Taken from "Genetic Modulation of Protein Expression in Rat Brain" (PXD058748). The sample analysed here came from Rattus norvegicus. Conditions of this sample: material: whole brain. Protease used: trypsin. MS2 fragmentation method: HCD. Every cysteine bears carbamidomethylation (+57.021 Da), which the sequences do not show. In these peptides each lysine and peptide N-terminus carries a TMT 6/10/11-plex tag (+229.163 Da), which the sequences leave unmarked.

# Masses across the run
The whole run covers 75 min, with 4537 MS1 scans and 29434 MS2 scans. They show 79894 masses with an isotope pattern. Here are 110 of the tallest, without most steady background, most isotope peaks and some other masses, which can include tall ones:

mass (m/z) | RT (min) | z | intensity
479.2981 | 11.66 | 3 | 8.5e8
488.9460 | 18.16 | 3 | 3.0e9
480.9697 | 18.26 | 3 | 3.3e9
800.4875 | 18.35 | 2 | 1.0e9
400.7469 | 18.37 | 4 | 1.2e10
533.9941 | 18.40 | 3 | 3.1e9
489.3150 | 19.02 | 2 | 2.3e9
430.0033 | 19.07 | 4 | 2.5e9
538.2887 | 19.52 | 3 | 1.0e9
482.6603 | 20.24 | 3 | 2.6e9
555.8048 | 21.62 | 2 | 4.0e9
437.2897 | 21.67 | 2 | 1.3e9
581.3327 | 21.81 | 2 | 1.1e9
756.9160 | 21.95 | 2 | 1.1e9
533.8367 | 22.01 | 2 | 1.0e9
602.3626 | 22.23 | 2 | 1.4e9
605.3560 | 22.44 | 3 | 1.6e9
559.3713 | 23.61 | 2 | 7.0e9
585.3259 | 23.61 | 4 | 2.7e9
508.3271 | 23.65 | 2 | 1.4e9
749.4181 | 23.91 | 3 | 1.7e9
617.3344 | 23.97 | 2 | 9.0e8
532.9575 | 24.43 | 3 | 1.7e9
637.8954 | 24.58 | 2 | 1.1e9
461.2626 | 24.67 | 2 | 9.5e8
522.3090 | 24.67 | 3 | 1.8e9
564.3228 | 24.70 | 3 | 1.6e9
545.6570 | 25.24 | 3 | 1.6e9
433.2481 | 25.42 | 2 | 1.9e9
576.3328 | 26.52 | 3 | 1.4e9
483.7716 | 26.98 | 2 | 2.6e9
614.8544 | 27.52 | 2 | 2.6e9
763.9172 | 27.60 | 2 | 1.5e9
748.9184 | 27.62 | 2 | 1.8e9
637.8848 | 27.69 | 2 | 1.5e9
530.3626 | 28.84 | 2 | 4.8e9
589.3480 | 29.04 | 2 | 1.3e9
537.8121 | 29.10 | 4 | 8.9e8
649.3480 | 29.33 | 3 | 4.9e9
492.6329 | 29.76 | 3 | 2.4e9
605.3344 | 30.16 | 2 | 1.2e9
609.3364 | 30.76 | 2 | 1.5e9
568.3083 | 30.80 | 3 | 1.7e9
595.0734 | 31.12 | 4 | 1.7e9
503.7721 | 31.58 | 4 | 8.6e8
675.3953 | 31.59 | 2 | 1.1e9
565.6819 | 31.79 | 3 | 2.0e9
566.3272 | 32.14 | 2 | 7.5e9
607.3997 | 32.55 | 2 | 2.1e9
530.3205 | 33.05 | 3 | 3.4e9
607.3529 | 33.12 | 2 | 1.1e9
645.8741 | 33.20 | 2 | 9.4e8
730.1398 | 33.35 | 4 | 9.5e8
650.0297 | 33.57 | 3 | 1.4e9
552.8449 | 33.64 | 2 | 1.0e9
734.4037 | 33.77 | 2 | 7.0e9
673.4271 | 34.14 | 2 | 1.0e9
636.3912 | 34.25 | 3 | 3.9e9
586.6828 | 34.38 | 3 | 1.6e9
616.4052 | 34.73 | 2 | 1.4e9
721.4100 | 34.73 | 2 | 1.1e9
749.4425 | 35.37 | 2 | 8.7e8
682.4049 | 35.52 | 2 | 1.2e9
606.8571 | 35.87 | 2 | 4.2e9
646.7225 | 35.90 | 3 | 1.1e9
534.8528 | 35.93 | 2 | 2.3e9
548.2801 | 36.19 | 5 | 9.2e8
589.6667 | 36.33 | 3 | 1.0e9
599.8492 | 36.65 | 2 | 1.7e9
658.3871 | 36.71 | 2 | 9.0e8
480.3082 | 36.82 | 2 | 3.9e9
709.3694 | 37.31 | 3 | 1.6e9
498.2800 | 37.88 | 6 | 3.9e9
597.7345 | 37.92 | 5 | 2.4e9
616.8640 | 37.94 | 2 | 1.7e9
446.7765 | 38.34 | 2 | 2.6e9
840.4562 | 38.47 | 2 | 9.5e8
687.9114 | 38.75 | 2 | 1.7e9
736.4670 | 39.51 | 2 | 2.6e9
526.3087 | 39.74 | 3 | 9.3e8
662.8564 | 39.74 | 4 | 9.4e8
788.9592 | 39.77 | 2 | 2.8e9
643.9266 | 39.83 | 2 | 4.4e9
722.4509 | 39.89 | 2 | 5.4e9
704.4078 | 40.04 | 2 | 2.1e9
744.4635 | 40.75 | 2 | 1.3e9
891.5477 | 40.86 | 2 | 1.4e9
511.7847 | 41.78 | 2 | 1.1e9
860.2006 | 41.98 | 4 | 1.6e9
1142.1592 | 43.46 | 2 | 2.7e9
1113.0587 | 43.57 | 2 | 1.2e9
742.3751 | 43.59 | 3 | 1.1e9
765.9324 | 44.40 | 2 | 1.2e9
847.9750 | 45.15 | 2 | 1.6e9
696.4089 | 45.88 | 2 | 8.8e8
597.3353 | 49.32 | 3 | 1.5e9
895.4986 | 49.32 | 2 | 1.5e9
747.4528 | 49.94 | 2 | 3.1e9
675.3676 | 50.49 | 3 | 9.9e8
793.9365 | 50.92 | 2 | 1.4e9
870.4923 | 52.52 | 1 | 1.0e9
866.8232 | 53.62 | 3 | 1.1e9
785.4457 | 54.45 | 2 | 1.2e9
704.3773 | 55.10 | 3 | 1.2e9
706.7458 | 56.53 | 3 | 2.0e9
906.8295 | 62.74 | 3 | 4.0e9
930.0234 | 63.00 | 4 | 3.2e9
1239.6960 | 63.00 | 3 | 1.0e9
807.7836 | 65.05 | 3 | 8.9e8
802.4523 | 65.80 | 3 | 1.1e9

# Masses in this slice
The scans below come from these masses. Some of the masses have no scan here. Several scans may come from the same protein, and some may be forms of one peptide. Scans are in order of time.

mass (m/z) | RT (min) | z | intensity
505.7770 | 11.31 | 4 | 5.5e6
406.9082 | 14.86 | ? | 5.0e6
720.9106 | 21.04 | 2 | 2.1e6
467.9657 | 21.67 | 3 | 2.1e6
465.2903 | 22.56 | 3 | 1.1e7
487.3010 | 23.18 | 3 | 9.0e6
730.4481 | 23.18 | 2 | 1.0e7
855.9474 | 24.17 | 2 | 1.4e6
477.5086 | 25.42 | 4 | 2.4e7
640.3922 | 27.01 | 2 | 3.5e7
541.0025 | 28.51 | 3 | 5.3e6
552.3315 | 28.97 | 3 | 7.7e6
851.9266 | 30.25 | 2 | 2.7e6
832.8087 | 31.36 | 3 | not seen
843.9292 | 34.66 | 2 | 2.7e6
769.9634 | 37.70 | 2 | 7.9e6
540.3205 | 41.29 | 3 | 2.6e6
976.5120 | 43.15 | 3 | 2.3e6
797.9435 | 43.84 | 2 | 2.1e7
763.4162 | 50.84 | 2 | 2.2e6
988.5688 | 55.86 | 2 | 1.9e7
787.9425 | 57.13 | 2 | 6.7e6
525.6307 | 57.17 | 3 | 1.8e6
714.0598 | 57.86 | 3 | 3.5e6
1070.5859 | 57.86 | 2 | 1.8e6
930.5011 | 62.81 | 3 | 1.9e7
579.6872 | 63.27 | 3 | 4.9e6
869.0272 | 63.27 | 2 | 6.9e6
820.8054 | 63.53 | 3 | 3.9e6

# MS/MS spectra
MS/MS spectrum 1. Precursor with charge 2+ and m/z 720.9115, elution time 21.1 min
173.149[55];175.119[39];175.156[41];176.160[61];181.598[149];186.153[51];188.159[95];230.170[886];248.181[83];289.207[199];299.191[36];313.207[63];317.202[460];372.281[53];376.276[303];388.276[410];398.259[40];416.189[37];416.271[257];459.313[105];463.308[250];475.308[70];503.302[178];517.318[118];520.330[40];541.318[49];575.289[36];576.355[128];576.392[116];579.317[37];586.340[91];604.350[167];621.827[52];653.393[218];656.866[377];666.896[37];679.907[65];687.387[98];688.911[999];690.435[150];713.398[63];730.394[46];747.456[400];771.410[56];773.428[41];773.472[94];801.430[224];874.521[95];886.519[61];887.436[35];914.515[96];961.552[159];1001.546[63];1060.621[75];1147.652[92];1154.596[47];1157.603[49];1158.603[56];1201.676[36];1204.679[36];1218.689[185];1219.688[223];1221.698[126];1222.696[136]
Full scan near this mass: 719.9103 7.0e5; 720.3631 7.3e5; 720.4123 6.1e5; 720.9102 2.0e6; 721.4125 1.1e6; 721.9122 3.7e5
Explained peaks: intact tag = 230.170 | a1 = 289.207 | b1 = 317.202 | y1 = 376.276 | a2 = 388.276 | b2-H2O = 398.259 | b2 = 416.271 | y2 = 463.308 | a3 = 475.308 | b3 = 503.302 | a4 = 576.355 | y3 = 576.392 | b4-H2O = 586.340 | b4 = 604.350 | b5-CH4SO = 687.387 | p-CH4SO 2+ = 688.911 | y4 = 690.435 | y5-CH4SO = 773.472 | b6-CH4SO = 801.430 | y6-CH4SO = 874.521 | b7-CH4SO = 914.515 | y7-CH4SO = 961.552 | b8-CH4SO = 1001.546 | y8-CH4SO = 1060.621
Match: SVSTM(ox)NLSK (firm, 99%)
From: Microtubule-associated protein 7 (Map7, A0ABK0L9L9)

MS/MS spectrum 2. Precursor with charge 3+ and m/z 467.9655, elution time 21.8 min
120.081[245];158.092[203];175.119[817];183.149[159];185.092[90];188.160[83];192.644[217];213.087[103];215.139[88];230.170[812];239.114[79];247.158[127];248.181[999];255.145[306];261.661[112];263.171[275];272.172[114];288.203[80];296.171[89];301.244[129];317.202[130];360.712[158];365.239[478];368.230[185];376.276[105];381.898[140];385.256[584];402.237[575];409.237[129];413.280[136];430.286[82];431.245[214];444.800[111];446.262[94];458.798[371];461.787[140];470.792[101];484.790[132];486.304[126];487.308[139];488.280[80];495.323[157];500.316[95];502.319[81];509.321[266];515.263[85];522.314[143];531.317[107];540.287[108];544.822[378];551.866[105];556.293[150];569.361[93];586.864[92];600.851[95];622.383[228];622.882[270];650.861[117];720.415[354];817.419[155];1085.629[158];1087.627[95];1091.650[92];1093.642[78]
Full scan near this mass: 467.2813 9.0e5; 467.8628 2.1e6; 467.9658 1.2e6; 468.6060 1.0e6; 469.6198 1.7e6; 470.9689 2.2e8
Explained peaks: y1-NH3 = 158.092 | y1 = 175.119 | intact tag = 230.170 | y2-NH3 = 255.145 | y2 = 272.172 | b1 = 317.202 | y3-NH3 = 368.230 | y3 = 385.256 | b4 2+ = 458.798 | y4 = 486.304 | b5-H2O 2+ = 500.316 | b5 2+ = 509.321
Match: SKLETLPR (firm, 98%)
From: GRIP and coiled-coil domain-containing protein 2 (Gcc2, D3ZZL9)

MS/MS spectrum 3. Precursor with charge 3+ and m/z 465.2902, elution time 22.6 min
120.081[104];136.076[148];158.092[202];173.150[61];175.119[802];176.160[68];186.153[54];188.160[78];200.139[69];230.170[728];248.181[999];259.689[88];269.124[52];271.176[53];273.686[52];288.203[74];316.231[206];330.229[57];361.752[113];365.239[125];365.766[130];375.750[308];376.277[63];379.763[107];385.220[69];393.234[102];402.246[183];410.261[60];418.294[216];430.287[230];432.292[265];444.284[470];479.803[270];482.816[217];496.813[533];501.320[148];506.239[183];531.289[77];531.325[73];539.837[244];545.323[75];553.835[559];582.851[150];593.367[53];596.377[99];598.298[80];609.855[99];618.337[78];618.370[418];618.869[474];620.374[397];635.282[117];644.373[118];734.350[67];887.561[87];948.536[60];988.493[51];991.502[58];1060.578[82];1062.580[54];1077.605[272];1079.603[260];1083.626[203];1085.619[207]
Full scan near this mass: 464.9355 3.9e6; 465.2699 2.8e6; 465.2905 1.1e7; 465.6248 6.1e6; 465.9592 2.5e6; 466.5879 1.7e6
Explained peaks: Imm-Y = 136.076 | y1-NH3 = 158.092 | y1 = 175.119 | intact tag = 230.170 | y2-NH3 = 271.176 | y2 = 288.203 | a1 = 365.239 | b2 2+ = 375.750 | y3-NH3 = 385.220 | b1 = 393.234 | y3 = 402.246 | b3 2+ = 432.292 | b4 2+ = 496.813 | y6 2+ = 501.320 | y4 = 531.289 | b5-NH3 2+ = 545.323 | b5 2+ = 553.835 | y5 = 644.373
Match: YKIENIR (good, 95%)
From: Ubiquitin carboxyl-terminal hydrolase (Uchl5, A0ABK0LGX9)

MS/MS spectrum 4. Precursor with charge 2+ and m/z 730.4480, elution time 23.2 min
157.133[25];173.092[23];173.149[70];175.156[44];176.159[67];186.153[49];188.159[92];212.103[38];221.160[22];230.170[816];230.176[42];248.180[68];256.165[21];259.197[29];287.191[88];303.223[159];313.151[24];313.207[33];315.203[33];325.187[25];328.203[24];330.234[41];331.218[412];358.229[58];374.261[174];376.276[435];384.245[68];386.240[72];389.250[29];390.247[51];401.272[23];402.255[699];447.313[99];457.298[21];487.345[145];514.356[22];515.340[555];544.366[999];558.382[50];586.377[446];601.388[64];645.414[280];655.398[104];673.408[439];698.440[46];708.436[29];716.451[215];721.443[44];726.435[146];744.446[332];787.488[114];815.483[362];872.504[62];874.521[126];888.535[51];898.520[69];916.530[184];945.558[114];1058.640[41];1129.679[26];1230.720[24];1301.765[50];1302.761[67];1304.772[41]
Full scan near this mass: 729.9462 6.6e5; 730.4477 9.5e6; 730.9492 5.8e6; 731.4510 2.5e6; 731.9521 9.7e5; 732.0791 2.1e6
Explained peaks: int. AT = 173.092 | intact tag = 230.170 | int. ALA = 256.165 | a1 = 303.223 | b1 = 331.218 | a2 = 374.261 | y1 = 376.276 | b2-H2O = 384.245 | b2 = 402.255 | y2 = 447.313 | a3 = 487.345 | b3 = 515.340 | y3 = 544.366 | a4 = 558.382 | b4 = 586.377 | y4 = 645.414 | b5-H2O = 655.398 | b5 = 673.408 | y5-H2O = 698.440 | y5 = 716.451 | p-H2O 2+ = 721.443 | b6-H2O = 726.435 | b6 = 744.446 | y6 = 787.488 | b7 = 815.483 | y7 = 874.521 | a8 = 888.535 | b8-H2O = 898.520 | b8 = 916.530 | y8 = 945.558 | y9 = 1058.640 | y10 = 1129.679
Match: TALASAATPAK (firm, 99%)
From: Formin 2 (Fmn2, A0A8I6AUE2)

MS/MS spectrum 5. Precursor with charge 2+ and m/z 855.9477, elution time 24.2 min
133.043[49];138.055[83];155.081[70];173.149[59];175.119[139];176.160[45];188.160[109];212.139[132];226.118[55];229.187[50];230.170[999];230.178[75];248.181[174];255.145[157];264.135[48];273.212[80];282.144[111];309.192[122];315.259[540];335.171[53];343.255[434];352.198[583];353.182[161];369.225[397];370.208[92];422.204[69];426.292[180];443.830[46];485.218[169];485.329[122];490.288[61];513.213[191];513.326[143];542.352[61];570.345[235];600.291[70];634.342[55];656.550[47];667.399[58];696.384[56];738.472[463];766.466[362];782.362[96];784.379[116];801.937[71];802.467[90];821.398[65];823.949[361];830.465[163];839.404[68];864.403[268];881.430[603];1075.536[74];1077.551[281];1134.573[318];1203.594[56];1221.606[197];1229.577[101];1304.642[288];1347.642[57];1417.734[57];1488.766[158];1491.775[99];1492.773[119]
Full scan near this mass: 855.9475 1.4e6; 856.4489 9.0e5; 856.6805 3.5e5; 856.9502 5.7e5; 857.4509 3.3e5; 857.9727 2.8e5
Explained peaks: Imm-C(cam) = 133.043 | int. GP = 155.081 | y1 = 175.119 | intact tag = 230.170 | y2-NH3 = 255.145 | int. PPS-H2O = 264.135 | int. PPS = 282.144 | a1 = 315.259 | b1 = 343.255 | y3-NH3 = 352.198 | int. PPSA = 353.182 | y3 = 369.225 | b2-CH4SO = 426.292 | b2 = 490.288 | int. PPSAC = 513.213 | b3-CH4SO = 513.326 | b4-CH4SO = 570.345 | y5 = 600.291 | b4 = 634.342 | b5-CH4SO = 667.399 | b6-CH4SO = 766.466 | y7 = 784.379 | a6 = 802.467 | p-CH4SO 2+ = 823.949 | b6 = 830.465 | y8-NH3 = 864.403 | y8 = 881.430 | y10 = 1077.551 | y11 = 1134.573 | y12-H2O = 1203.594 | y12 = 1221.606 | y13-CH4SO = 1304.642
Match: LM(ox)SGPVPPSACPPR (firm, 99%)
From: ELAV-like protein 4 (Elavl4, O09032)

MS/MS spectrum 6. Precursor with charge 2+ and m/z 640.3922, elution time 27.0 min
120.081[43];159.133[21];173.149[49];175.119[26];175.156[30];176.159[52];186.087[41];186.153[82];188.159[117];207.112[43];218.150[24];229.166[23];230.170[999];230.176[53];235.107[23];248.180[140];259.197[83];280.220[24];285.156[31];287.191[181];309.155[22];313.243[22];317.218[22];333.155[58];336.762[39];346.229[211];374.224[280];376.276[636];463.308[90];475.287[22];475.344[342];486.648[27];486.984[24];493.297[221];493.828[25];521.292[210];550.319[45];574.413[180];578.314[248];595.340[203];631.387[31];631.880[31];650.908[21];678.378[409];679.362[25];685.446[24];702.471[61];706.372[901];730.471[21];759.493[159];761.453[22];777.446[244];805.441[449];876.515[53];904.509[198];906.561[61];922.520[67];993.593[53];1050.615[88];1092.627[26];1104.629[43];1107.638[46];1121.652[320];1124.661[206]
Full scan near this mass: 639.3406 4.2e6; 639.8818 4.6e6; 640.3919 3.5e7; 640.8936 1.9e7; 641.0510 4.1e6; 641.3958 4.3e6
Explained peaks: Imm-F = 120.081 | int. GQ = 186.087 | int. SF-CO = 207.112 | intact tag = 230.170 | int. SF = 235.107 | a1 = 259.197 | int. GQV = 285.156 | b1 = 287.191 | int. FGQ = 333.155 | a2 = 346.229 | b2 = 374.224 | y1 = 376.276 | y2 = 475.344 | a3 = 493.297 | b3 = 521.292 | a4 = 550.319 | y3 = 574.413 | b4 = 578.314 | p-H2O 2+ = 631.387 | p-NH3 2+ = 631.880 | a5 = 678.378 | y4-NH3 = 685.446 | y4 = 702.471 | b5 = 706.372 | y5 = 759.493 | a6 = 777.446 | b6 = 805.441 | a7 = 876.515 | b7 = 904.509 | y6 = 906.561 | y7 = 993.593
Match: GSFGQVVK (firm, 99%)
From: Dual specificity tyrosine-phosphorylation-regulated kinase 1A (Dyrk1a, Q63470)

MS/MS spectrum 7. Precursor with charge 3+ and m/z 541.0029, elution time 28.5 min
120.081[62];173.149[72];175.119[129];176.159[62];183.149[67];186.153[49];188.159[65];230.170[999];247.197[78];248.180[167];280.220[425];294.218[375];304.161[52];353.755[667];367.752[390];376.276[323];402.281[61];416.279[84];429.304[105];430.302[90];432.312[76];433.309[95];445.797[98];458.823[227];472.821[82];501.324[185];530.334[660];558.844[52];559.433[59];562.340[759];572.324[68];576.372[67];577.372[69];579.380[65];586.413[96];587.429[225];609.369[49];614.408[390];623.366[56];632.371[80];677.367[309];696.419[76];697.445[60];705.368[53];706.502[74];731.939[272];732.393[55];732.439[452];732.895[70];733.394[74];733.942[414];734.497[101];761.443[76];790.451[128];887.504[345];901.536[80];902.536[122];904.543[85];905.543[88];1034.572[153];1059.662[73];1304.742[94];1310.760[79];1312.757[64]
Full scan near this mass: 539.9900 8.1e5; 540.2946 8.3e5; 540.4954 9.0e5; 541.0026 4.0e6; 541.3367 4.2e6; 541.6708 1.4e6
Explained peaks: Imm-F = 120.081 | intact tag = 230.170 | b1 2+ = 294.218 | b2 2+ = 367.752 | y1 = 376.276 | b3 2+ = 416.279 | b4 2+ = 472.821 | b5 2+ = 530.334 | b6 2+ = 558.844 | a1 = 559.433 | y3 = 562.340 | b1 = 587.429 | b7 2+ = 623.366 | y4 = 677.367 | a2 = 706.502 | b2 = 734.497 | y5 = 790.451 | y6 = 887.504 | y7 = 1034.572 | b5 = 1059.662
Match: KFPLDGEK (firm, 99%)
From: Krev interaction trapped protein 1 (Krit1, A6K277)

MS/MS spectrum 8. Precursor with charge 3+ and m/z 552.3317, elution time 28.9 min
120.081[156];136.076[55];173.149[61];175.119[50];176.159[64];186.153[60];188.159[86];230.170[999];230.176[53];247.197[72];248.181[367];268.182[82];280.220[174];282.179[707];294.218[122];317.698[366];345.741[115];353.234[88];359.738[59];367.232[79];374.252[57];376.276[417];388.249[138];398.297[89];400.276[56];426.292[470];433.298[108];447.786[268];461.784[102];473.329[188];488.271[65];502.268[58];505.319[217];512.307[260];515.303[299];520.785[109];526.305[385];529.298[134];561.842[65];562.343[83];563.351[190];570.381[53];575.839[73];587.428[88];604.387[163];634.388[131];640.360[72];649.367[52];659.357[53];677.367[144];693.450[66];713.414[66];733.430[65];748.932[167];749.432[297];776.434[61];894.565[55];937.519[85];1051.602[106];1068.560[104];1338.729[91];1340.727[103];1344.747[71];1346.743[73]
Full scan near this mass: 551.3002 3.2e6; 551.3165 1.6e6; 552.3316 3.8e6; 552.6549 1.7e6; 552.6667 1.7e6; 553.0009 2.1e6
Explained peaks: Imm-F = 120.081 | intact tag = 230.170 | b1 2+ = 294.218 | b2 2+ = 359.738 | y1 = 376.276 | b3 2+ = 388.249 | b4 2+ = 461.784 | y2 = 505.319 | b5 2+ = 526.305 | b6 2+ = 575.839 | b1 = 587.428 | y3 = 604.387 | b7 2+ = 640.360 | y4 = 733.430 | y6 = 937.519 | b5 = 1051.602 | y7 = 1068.560
Match: KMGFEVEK (firm, 99%)
From: Ataxin-10 (Atxn10, Q9ER24)

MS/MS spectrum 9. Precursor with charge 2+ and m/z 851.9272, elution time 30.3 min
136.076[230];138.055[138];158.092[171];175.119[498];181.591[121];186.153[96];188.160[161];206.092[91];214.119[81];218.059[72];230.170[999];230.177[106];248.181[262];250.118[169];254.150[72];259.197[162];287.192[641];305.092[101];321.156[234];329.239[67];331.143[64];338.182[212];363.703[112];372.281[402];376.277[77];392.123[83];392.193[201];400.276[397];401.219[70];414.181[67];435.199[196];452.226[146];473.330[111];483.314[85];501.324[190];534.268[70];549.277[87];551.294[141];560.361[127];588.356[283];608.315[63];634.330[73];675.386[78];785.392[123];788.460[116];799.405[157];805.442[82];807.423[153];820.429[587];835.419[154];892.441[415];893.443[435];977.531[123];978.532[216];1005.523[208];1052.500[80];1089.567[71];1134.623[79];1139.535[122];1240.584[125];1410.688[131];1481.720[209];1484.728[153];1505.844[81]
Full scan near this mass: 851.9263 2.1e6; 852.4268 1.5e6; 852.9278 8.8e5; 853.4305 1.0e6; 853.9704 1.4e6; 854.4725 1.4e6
Explained peaks: Imm-Y = 136.076 | y1-NH3 = 158.092 | y1 = 175.119 | int. VN = 214.119 | int. CG = 218.059 | intact tag = 230.170 | a1 = 259.197 | b1 = 287.192 | int. SCG = 305.092 | y2-NH3 = 321.156 | int. CGL = 331.143 | y2 = 338.182 | a2 = 372.281 | int. SSCG = 392.123 | b2 = 400.276 | y3-NH3 = 435.199 | y3 = 452.226 | a3 = 473.330 | b3-H2O = 483.314 | b3 = 501.324 | y4-NH3 = 534.268 | y4 = 551.294 | a4 = 560.361 | b4 = 588.356 | y5-CH4SO = 634.330 | b5 = 675.386 | a6 = 807.423 | b6 = 835.419 | b7 = 892.441 | b7 isotope = 893.443 | a8 = 977.531 | b8 = 1005.523
Match: GLTSSCGLM(ox)VNYR (firm, 99%)
From: Malonyl-CoA decarboxylase, mitochondrial (Mlycd, Q920F5)

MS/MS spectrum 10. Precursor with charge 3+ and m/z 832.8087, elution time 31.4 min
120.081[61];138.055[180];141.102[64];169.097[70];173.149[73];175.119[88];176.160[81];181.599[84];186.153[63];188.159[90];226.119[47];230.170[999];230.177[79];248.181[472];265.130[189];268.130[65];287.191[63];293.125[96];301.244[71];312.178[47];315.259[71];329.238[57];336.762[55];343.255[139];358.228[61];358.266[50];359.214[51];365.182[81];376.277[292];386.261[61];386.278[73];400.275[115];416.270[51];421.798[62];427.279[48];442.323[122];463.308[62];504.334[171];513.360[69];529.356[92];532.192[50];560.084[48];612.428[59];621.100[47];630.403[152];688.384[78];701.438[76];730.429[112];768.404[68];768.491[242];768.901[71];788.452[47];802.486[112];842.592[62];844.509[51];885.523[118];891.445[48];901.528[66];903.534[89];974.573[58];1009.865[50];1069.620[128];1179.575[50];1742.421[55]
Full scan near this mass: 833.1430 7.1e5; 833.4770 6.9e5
Explained peaks: int. PAG = 226.119 | intact tag = 230.170 | a1 = 315.259 | b1 = 343.255 | y1-H2O = 358.266 | y1 = 376.277 | b2 = 442.323 | y2 = 504.334 | b3 = 529.356 | b4 = 630.403 | b5 = 701.438 | y5-NH3 = 730.429 | b6 = 802.486 | y6 = 844.509 | b7-H2O = 885.523 | y7 = 901.528 | b7 = 903.534 | b8 = 974.573 | y9 = 1069.620
Match: LVSTATTAPPSTAPAGPGSVQK (firm, 99%)
From: Transcription initiation factor TFIID subunit 6 (Taf6, Q63801)

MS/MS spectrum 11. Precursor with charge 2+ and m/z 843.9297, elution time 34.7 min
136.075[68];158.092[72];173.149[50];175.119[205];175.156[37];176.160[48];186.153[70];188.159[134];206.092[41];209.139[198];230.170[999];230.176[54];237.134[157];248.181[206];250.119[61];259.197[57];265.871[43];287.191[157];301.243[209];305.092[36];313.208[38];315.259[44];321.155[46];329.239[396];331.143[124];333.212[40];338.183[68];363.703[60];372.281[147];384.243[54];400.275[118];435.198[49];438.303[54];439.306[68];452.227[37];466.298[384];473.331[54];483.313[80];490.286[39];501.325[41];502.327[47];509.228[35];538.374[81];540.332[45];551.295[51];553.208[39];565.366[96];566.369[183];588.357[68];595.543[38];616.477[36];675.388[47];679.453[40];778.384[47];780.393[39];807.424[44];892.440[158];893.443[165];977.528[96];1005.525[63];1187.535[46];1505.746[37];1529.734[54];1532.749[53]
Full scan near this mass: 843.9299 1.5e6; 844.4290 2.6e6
Compared with scan 9, the neutral mass is about 15.99 Da lighter. The peaks in common include that scan's b4, b5, b7, b8, y1, y2, y3 and y4.
Explained peaks: Imm-Y = 136.075 | y1-NH3 = 158.092 | y1 = 175.119 | intact tag = 230.170 | a1 = 259.197 | b1 = 287.191 | int. SCG = 305.092 | y2-NH3 = 321.155 | int. CGL = 331.143 | y2 = 338.183 | a2 = 372.281 | b2 = 400.275 | y3-NH3 = 435.198 | y3 = 452.227 | a3 = 473.331 | b3-H2O = 483.313 | b3 = 501.325 | y4 = 551.295 | b4 = 588.357 | b5 = 675.388 | b7 = 892.440 | b7 isotope = 893.443 | a8 = 977.528 | b8 = 1005.525
Match: GLTSSCGLMVNYR (firm, 99%)
From: Malonyl-CoA decarboxylase, mitochondrial (Mlycd, Q920F5)

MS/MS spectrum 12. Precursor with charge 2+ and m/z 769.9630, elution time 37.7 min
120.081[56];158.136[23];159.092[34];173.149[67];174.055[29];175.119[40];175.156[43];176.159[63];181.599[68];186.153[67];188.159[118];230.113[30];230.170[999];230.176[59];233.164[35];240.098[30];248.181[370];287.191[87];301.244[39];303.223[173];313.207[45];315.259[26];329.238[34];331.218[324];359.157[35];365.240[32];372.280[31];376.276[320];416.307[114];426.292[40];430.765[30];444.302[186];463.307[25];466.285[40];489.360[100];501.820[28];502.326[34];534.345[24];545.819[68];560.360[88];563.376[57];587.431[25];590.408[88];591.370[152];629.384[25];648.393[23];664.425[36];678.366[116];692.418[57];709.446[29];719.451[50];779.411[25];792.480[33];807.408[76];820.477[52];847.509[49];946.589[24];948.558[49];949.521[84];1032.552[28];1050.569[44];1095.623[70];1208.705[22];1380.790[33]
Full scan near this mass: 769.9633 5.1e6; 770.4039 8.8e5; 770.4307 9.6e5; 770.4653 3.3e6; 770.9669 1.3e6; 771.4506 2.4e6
Explained peaks: Imm-F = 120.081 | intact tag = 230.170 | a1 = 303.223 | b1 = 331.218 | int. TQE = 359.157 | y1 = 376.276 | a2 = 416.307 | b2-H2O = 426.292 | b2 = 444.302 | y2 = 489.360 | a3 = 563.376 | y3 = 590.408 | b3 = 591.370 | a4 = 664.425 | b4 = 692.418 | y4 = 719.451 | a5 = 792.480 | b5 = 820.477 | y5 = 847.509 | y6 = 948.558 | b6 = 949.521 | b7-H2O = 1032.552 | b7 = 1050.569 | y7 = 1095.623 | y8 = 1208.705
Match: TIFTQETLK (firm, 99%)
From: TATA element modulatory factor 1 (Tmf1, A0A0G2JZ48)

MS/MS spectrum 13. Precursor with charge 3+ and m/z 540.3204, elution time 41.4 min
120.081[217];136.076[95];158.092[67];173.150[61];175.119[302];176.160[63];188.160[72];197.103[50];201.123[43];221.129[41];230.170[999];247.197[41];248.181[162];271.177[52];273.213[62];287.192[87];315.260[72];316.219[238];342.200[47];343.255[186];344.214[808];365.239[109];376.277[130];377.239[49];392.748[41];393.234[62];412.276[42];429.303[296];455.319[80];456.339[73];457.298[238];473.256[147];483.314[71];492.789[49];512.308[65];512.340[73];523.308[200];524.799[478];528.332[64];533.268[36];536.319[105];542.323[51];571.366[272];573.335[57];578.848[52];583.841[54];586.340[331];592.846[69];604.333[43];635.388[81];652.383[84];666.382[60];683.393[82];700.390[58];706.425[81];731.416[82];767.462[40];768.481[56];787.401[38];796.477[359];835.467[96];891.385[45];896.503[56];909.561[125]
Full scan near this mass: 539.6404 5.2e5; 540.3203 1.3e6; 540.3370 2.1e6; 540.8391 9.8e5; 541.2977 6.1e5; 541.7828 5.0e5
Explained peaks: Imm-F = 120.081 | y1-NH3 = 158.092 | y1 = 175.119 | intact tag = 230.170 | y2-NH3 = 271.177 | a1 = 315.260 | b1 = 343.255 | b5 2+ = 392.748 | b2 = 456.339 | b7 2+ = 492.789 | y9 2+ = 524.799 | y4 = 536.319 | b8 2+ = 542.323 | b3 = 571.366 | b9-H2O 2+ = 583.841 | b9 2+ = 592.846 | y5 = 635.388 | b10 2+ = 666.382 | y6 = 706.425 | b5-NH3 = 767.462 | y7 = 835.467 | b6-NH3 = 896.503
Match: LIDGREAVTFLR (firm, 99%)
From: Dihydrolipoyllysine-residue succinyltransferase component of 2-oxoglutarate dehydrogenase complex, mitochondrial (Dlst, Q01205)

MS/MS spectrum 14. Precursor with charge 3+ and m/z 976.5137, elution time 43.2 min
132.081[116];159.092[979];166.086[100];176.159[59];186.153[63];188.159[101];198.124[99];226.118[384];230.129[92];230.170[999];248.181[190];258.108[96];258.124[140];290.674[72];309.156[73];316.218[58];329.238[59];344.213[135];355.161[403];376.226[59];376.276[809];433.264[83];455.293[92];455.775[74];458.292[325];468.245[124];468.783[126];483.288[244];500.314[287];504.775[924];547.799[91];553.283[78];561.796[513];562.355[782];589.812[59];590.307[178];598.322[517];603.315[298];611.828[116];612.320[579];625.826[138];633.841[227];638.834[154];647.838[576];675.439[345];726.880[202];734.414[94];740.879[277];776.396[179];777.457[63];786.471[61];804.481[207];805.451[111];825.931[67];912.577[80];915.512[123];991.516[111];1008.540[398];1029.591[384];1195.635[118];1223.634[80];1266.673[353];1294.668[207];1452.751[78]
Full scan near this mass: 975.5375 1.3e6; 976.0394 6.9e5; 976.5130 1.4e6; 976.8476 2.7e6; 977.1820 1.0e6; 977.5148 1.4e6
Explained peaks: Imm-W = 159.092 | int. PQ-CO = 198.124 | int. PQ = 226.118 | int. AW-CO = 230.129 | intact tag = 230.170 | int. QE = 258.108 | int. AW = 258.124 | b3-NH3 2+ = 290.674 | a1 = 316.218 | b1 = 344.213 | int. PQE = 355.161 | b5 2+ = 376.226 | y1 = 376.276 | int. PQEL = 468.245 | b2-NH3 = 483.288 | b2 = 500.314 | b8 2+ = 504.775 | b9-NH3 2+ = 553.283 | b9 2+ = 561.796 | y2 = 562.355 | b10-H2O 2+ = 603.315 | b10 2+ = 612.320 | b11-H2O 2+ = 638.834 | b11 2+ = 647.838 | y3 = 675.439 | b5-NH3 = 734.414 | b12 2+ = 740.879 | b13 2+ = 776.396 | y4-H2O = 786.471 | y4 = 804.481 | b6-NH3 = 805.451 | b14 2+ = 825.931 | y5-NH3 = 915.512 | b8-NH3 = 991.516 | b8 = 1008.540 | y6 = 1029.591 | a10 = 1195.635 | b10 = 1223.634 | a11 = 1266.673 | b11 = 1294.668
Match: NRPPGAADNTAWAVM(ox)TPQELWK (firm, 99%)
From: Clustered mitochondria protein homolog (Cluh, A0A0U1RRV5)

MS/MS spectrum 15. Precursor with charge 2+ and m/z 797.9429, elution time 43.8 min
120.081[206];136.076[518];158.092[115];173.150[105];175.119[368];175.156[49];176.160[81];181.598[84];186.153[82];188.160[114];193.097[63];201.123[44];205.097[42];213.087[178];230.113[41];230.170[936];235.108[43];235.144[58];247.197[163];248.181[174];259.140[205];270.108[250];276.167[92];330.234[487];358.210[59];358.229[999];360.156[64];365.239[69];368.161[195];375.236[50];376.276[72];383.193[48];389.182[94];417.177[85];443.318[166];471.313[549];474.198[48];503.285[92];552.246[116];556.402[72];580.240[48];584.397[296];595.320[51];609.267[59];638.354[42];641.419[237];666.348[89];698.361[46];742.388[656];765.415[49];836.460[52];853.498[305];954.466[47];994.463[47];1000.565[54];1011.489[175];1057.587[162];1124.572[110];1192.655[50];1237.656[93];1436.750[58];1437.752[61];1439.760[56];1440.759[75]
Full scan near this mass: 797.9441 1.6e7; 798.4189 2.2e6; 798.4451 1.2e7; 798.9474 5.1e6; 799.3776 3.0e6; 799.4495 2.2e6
Explained peaks: Imm-F = 120.081 | Imm-Y = 136.076 | y1-NH3 = 158.092 | y1 = 175.119 | int. VT = 201.123 | int. FG = 205.097 | int. PD = 213.087 | intact tag = 230.170 | y2-NH3 = 259.140 | int. GPD = 270.108 | y2 = 276.167 | a1 = 330.234 | y3-NH3 = 358.210 | b1 = 358.229 | int. PDF = 360.156 | int. FGY = 368.161 | y3 = 375.236 | int. LGPD = 383.193 | int. GPDF = 417.177 | a2 = 443.318 | b2 = 471.313 | a3 = 556.402 | int. PDFGY = 580.240 | b3 = 584.397 | y5 = 595.320 | b4 = 641.419 | y6 = 742.388 | b6 = 853.498 | y8 = 954.466 | y9-NH3 = 994.463 | b7 = 1000.565 | y9 = 1011.489 | b8 = 1057.587 | y10 = 1124.572 | y11 = 1237.656
Match: QLLGPDFGYVTR (firm, 99%)
From: Protein-arginine deiminase type-2 (Padi2, P20717)

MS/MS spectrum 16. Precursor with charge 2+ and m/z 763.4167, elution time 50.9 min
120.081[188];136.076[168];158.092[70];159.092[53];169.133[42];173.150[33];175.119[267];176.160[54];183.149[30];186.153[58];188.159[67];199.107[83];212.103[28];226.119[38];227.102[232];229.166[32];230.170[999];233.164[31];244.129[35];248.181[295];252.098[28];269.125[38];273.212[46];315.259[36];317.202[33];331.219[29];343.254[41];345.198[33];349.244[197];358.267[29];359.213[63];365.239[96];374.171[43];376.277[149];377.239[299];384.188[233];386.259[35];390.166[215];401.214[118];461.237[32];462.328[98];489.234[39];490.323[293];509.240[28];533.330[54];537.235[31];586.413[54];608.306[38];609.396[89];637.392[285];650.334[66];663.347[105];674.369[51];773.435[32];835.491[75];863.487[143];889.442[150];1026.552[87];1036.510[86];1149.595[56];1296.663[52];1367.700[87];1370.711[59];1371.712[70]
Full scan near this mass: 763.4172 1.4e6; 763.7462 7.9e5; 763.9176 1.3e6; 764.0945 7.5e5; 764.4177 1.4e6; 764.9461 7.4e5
Explained peaks: Imm-F = 120.081 | Imm-Y = 136.076 | y1-NH3 = 158.092 | y1 = 175.119 | int. PE-CO = 199.107 | int. PE = 227.102 | intact tag = 230.170 | a1 = 349.244 | int. FPE = 374.171 | b1 = 377.239 | y3-NH3 = 384.188 | int. PEY = 390.166 | y3 = 401.214 | a2 = 462.328 | int. PEYV = 489.234 | b2 = 490.323 | int. FPEY = 537.235 | a3 = 609.396 | b3 = 637.392 | y5 = 663.347 | a5 = 835.491 | b5 = 863.487 | y7 = 889.442 | b6 = 1026.552 | y8 = 1036.510 | y9 = 1149.595
Match: FLFPEYVPER (firm, 99%)
From: MMR_HSR1 domain containing protein RGD1359460, isoform CRA_a (Noa1, A6JCV1)

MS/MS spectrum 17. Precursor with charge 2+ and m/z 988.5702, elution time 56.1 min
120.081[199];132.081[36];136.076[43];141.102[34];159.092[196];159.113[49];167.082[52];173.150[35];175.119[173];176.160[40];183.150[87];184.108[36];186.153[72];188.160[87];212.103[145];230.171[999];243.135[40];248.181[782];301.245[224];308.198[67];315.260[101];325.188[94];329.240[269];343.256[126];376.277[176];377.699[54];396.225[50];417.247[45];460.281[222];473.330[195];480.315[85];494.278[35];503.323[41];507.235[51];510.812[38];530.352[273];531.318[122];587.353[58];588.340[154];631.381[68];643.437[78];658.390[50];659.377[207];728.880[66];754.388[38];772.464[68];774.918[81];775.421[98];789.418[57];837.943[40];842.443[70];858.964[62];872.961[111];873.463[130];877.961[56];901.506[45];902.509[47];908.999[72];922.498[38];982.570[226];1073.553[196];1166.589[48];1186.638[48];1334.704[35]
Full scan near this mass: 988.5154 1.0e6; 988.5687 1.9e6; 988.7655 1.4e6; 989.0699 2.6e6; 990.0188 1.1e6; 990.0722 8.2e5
Explained peaks: Imm-F = 120.081 | intact tag = 230.171 | a1 = 301.245 | b1 = 329.240 | y1 = 376.277 | b2 = 460.281 | y2 = 473.330 | a3 = 503.323 | y3 = 530.352 | b3 = 531.318 | b4 = 588.340 | a5 = 631.381 | y4 = 643.437 | b5 = 659.377 | b6 = 772.464 | b7 = 901.506 | b7 isotope = 902.509 | b9 = 1073.553 | b10 = 1186.638
Match: VMAGALEGDLFIGPK (tentative, 60%); else VMAGALEGDIFIGPK (speculative, 35%)
Leucine and isoleucine cannot be told apart here.
From: Beta-centractin (Actr1b, B2RYJ7)

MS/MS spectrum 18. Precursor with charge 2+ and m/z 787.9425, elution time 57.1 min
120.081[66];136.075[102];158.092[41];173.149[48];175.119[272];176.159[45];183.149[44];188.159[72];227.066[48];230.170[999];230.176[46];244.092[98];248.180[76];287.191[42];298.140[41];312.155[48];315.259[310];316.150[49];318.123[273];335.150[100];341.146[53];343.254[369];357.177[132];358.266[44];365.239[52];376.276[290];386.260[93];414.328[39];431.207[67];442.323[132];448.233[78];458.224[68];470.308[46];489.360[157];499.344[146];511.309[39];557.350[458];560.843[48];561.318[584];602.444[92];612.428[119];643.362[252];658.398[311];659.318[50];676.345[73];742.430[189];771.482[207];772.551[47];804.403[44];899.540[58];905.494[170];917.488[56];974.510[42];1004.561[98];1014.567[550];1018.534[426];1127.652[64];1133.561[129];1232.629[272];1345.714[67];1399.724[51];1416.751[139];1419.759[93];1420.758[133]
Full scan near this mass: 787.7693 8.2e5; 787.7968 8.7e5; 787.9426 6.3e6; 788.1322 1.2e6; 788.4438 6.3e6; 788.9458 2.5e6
Explained peaks: y1-NH3 = 158.092 | y1 = 175.119 | intact tag = 230.170 | int. QD = 244.092 | int. VDT-H2O = 298.140 | a1 = 315.259 | int. VDT = 316.150 | y2-NH3 = 318.123 | y2 = 335.150 | b1 = 343.254 | int. LQD = 357.177 | a2 = 414.328 | y3-NH3 = 431.207 | b2 = 442.323 | y3 = 448.233 | int. DTLQ = 458.224 | b3 = 557.350 | y4 = 561.318 | b4 = 658.398 | y5-NH3 = 659.318 | y5 = 676.345 | b5 = 771.482 | y6 = 804.403 | b6 = 899.540 | y7 = 917.488 | b7 = 1014.567 | y8 = 1018.534 | b8 = 1127.652 | y9 = 1133.561 | y10 = 1232.629
Match: IVDTLQDIICR (firm, 99%)
From: Sec1 family domain containing 2 (Scfd2, Q5U2R9)
Probable second peptide in the scan: GIQDVYVLSEQQGLLLK, charge 3, m/z 787.80; its peaks: y1 = 376.276 | y2 = 489.360 | y3 = 602.444 | b4 = 643.362 | b5 = 742.430 | y5 = 772.551 | b6 = 905.494 | b7 = 1004.561

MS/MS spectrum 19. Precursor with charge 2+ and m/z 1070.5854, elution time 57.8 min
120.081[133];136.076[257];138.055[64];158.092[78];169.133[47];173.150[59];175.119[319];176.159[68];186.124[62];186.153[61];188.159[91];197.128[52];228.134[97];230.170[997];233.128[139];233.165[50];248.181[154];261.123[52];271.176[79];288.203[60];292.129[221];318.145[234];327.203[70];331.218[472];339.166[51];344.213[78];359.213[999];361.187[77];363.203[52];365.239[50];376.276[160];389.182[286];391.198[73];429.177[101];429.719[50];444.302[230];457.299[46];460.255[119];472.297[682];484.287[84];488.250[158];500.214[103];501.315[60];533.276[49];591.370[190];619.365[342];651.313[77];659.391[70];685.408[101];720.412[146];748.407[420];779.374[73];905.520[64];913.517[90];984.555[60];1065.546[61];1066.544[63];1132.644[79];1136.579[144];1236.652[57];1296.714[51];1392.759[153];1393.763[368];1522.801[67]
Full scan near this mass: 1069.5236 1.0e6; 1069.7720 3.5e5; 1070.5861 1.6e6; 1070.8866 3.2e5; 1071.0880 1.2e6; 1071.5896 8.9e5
Explained peaks: Imm-F = 120.081 | Imm-Y = 136.076 | y1-NH3 = 158.092 | y1 = 175.119 | int. IN = 228.134 | intact tag = 230.170 | int. PY-CO = 233.128 | int. PY = 261.123 | y2-NH3 = 271.176 | y2 = 288.203 | int. YQ = 292.129 | int. PYG = 318.145 | int. INV = 327.203 | a1 = 331.218 | b1 = 359.213 | int. PYGA = 389.182 | int. VYQ = 391.198 | a2 = 444.302 | b2 = 472.297 | y4-NH3 = 484.287 | int. PYGAV = 488.250 | y4 = 501.315 | a3 = 591.370 | b3 = 619.365 | int. PYGAVY = 651.313 | a4 = 720.412 | b4 = 748.407 | y7 = 905.520 | b7 = 1065.546 | b7 isotope = 1066.544 | y10 = 1132.644 | b8 = 1136.579 | y12 = 1392.759
Match: ELFEPYGAVYQINVLR (firm, 99%)
From: CUGBP Elav-like family member 2 (Celf2, Q792H5)

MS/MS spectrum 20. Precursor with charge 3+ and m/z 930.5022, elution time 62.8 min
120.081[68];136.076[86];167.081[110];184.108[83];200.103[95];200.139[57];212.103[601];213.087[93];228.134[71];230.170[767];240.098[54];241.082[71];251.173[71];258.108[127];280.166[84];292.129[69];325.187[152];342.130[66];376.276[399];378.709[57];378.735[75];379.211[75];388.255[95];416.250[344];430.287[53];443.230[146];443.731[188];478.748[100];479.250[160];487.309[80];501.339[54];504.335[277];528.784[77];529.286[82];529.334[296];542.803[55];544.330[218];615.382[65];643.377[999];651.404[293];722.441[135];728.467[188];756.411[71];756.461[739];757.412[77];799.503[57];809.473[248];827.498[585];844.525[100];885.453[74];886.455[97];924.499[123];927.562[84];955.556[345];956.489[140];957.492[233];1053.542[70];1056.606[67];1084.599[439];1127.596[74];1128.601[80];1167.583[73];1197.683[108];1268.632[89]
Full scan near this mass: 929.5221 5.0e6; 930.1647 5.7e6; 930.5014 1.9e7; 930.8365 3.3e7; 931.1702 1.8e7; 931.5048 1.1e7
Explained peaks: Imm-F = 120.081 | int. PN-CO = 184.108 | int. AQ = 200.103 | int. LN-CO = 200.139 | int. PN = 212.103 | int. LN = 228.134 | intact tag = 230.170 | int. QE-H2O = 240.098 | int. QE = 258.108 | int. LPN = 325.187 | y1 = 376.276 | a1 = 388.255 | b1 = 416.250 | y2-NH3 = 487.309 | a2 = 501.339 | y2 = 504.335 | b2 = 529.334 | a3 = 615.382 | b3 = 643.377 | y3 = 651.404 | y4 = 722.441 | a4 = 728.467 | b4 = 756.461 | a5 = 799.503 | y5 = 809.473 | b5 = 827.498 | y6 = 924.499 | a6 = 927.562 | b6 = 955.556 | y7 = 1053.542 | a7 = 1056.606 | b7 = 1084.599 | y8 = 1167.583 | b8 = 1197.683 | y9 = 1268.632
Match: WLNLAQELPNITNEDSAFQK (firm, 99%)
From: Regulator of microtubule dynamics protein 3 (Rmdn3, Q66H15)

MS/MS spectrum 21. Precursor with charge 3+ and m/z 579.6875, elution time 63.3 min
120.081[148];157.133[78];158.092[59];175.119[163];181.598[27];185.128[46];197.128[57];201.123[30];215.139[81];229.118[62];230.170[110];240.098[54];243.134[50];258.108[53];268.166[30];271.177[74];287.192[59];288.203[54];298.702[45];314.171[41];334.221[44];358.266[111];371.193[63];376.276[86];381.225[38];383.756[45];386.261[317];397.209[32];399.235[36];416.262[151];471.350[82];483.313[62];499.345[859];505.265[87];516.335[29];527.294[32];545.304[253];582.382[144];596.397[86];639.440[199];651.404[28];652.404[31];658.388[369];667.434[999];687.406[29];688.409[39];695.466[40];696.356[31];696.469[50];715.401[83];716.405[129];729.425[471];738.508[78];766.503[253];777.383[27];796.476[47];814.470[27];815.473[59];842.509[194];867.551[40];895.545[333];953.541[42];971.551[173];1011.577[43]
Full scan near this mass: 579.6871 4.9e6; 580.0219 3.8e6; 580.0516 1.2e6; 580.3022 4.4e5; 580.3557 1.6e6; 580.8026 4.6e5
Explained peaks: int. LA-CO = 157.133 | y1-NH3 = 158.092 | y1 = 175.119 | int. LA = 185.128 | int. VE-CO = 201.123 | int. EL-CO = 215.139 | int. VE = 229.118 | intact tag = 230.170 | int. EQ-H2O = 240.098 | int. EL = 243.134 | int. EQ = 258.108 | int. PAV = 268.166 | y2-NH3 = 271.177 | b1 = 287.192 | y2 = 288.203 | int. ELA = 314.171 | a2 = 358.266 | int. IEQ = 371.193 | b2 = 386.261 | int. PAVE = 397.209 | y3-NH3 = 399.235 | y3 = 416.262 | a3 = 471.350 | b3 = 499.345 | y4-H2O = 527.294 | y4 = 545.304 | b4 = 596.397 | a5 = 639.440 | y5 = 658.388 | b5 = 667.434 | y6 = 729.425 | a6 = 738.508 | b6 = 766.503 | y7 = 842.509 | a7 = 867.551 | b7 = 895.545 | y8-H2O = 953.541 | y8 = 971.551
Match: GVLPAVELAIEQIR (firm, 99%)
From: Gamma-aminobutyric acid type B receptor subunit 2 (Gabbr2, O88871)

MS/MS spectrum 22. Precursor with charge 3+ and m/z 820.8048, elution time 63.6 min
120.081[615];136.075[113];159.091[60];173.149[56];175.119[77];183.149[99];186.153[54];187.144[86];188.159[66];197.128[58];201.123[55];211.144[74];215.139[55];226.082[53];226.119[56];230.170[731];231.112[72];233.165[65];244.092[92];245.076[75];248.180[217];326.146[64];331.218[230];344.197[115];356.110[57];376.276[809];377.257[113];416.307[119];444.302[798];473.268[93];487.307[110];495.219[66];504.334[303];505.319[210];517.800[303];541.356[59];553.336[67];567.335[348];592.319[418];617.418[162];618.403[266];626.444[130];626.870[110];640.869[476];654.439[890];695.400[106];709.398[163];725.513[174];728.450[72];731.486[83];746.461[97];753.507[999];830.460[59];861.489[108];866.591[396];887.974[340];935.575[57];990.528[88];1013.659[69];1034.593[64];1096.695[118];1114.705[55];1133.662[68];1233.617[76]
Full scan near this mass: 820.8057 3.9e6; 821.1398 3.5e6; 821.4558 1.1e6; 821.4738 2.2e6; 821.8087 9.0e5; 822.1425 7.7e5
Explained peaks: Imm-F = 120.081 | int. IP-CO = 183.149 | int. TI-CO = 187.144 | int. TI-H2O = 197.128 | int. IP = 211.144 | int. TI = 215.139 | int. NE-H2O = 226.082 | intact tag = 230.170 | int. NE = 244.092 | int. ED = 245.076 | b1 = 331.218 | y1 = 376.276 | a2 = 416.307 | b2 = 444.302 | y2-NH3 = 487.307 | y2 = 504.334 | b3 = 541.356 | y3 = 617.418 | a4 = 626.444 | b4 = 654.439 | a5 = 725.513 | y4-H2O = 728.450 | y4 = 746.461 | b5 = 753.507 | y5 = 861.489 | b6 = 866.591 | y6 = 990.528 | b7 = 1013.659 | b8-H2O = 1096.695 | b8 = 1114.705 | y8 = 1233.617
Match: TIPLVLFTINEEDELQK (firm, 99%)
From: Microtubule-associated protein 7 (Map7, A0ABK0L9L9)

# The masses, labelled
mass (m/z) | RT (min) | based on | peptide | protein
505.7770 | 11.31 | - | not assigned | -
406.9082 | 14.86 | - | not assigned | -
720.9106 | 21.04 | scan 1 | SVSTM(ox)NLSK | Map7
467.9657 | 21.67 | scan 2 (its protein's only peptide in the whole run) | SKLETLPR | Gcc2 (rests on one peptide)
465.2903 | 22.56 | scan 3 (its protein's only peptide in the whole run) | YKIENIR | Uchl5 (rests on one peptide)
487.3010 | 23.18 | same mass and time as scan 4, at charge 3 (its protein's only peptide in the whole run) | TALASAATPAK | Fmn2 (rests on one peptide)
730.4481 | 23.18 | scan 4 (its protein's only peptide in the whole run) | TALASAATPAK | Fmn2 (rests on one peptide)
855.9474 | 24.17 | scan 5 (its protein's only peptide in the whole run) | LM(ox)SGPVPPSACPPR | Elavl4 (rests on one peptide)
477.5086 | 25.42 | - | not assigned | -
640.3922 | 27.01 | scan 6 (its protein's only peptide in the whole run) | GSFGQVVK | Dyrk1a (rests on one peptide)
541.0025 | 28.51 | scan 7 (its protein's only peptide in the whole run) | KFPLDGEK | Krit1 (rests on one peptide)
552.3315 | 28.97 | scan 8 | KMGFEVEK | Atxn10
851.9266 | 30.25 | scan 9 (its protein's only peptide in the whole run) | GLTSSCGLM(ox)VNYR | Mlycd (rests on one peptide)
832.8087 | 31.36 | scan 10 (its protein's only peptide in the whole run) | LVSTATTAPPSTAPAGPGSVQK | Taf6 (rests on one peptide)
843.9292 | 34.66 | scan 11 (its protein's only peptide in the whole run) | GLTSSCGLMVNYR | Mlycd (rests on one peptide)
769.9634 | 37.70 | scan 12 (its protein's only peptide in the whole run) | TIFTQETLK | Tmf1 (rests on one peptide)
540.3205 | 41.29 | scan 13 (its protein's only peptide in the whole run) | LIDGREAVTFLR | Dlst (rests on one peptide)
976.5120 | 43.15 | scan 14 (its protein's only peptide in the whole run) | NRPPGAADNTAWAVM(ox)TPQELWK | Cluh (rests on one peptide)
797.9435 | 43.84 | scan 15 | QLLGPDFGYVTR | Padi2
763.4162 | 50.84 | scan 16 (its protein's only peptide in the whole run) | FLFPEYVPER | Noa1 (rests on one peptide)
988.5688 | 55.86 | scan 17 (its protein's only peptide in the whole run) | VMAGALEGDLFIGPK (I or L uncertain) | Actr1b (rests on one peptide)
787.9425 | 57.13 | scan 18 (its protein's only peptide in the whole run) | IVDTLQDIICR | Scfd2 (rests on one peptide)
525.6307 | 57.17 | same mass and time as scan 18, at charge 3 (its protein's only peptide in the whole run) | IVDTLQDIICR | Scfd2 (rests on one peptide)
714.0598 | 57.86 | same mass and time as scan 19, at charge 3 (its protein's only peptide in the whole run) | ELFEPYGAVYQINVLR | Celf2 (rests on one peptide)
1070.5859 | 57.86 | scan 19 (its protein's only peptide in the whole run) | ELFEPYGAVYQINVLR | Celf2 (rests on one peptide)
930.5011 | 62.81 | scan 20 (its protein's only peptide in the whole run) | WLNLAQELPNITNEDSAFQK | Rmdn3 (rests on one peptide)
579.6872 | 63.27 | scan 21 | GVLPAVELAIEQIR | Gabbr2
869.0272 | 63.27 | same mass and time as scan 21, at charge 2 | GVLPAVELAIEQIR | Gabbr2
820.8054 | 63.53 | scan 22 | TIPLVLFTINEEDELQK | Map7

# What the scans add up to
- Scans 1 and 22: 2 peptides of Microtubule-associated protein 7 (Map7, A0ABK0L9L9). These scans cover residues 20-36 and 203-211 of its 745 residues.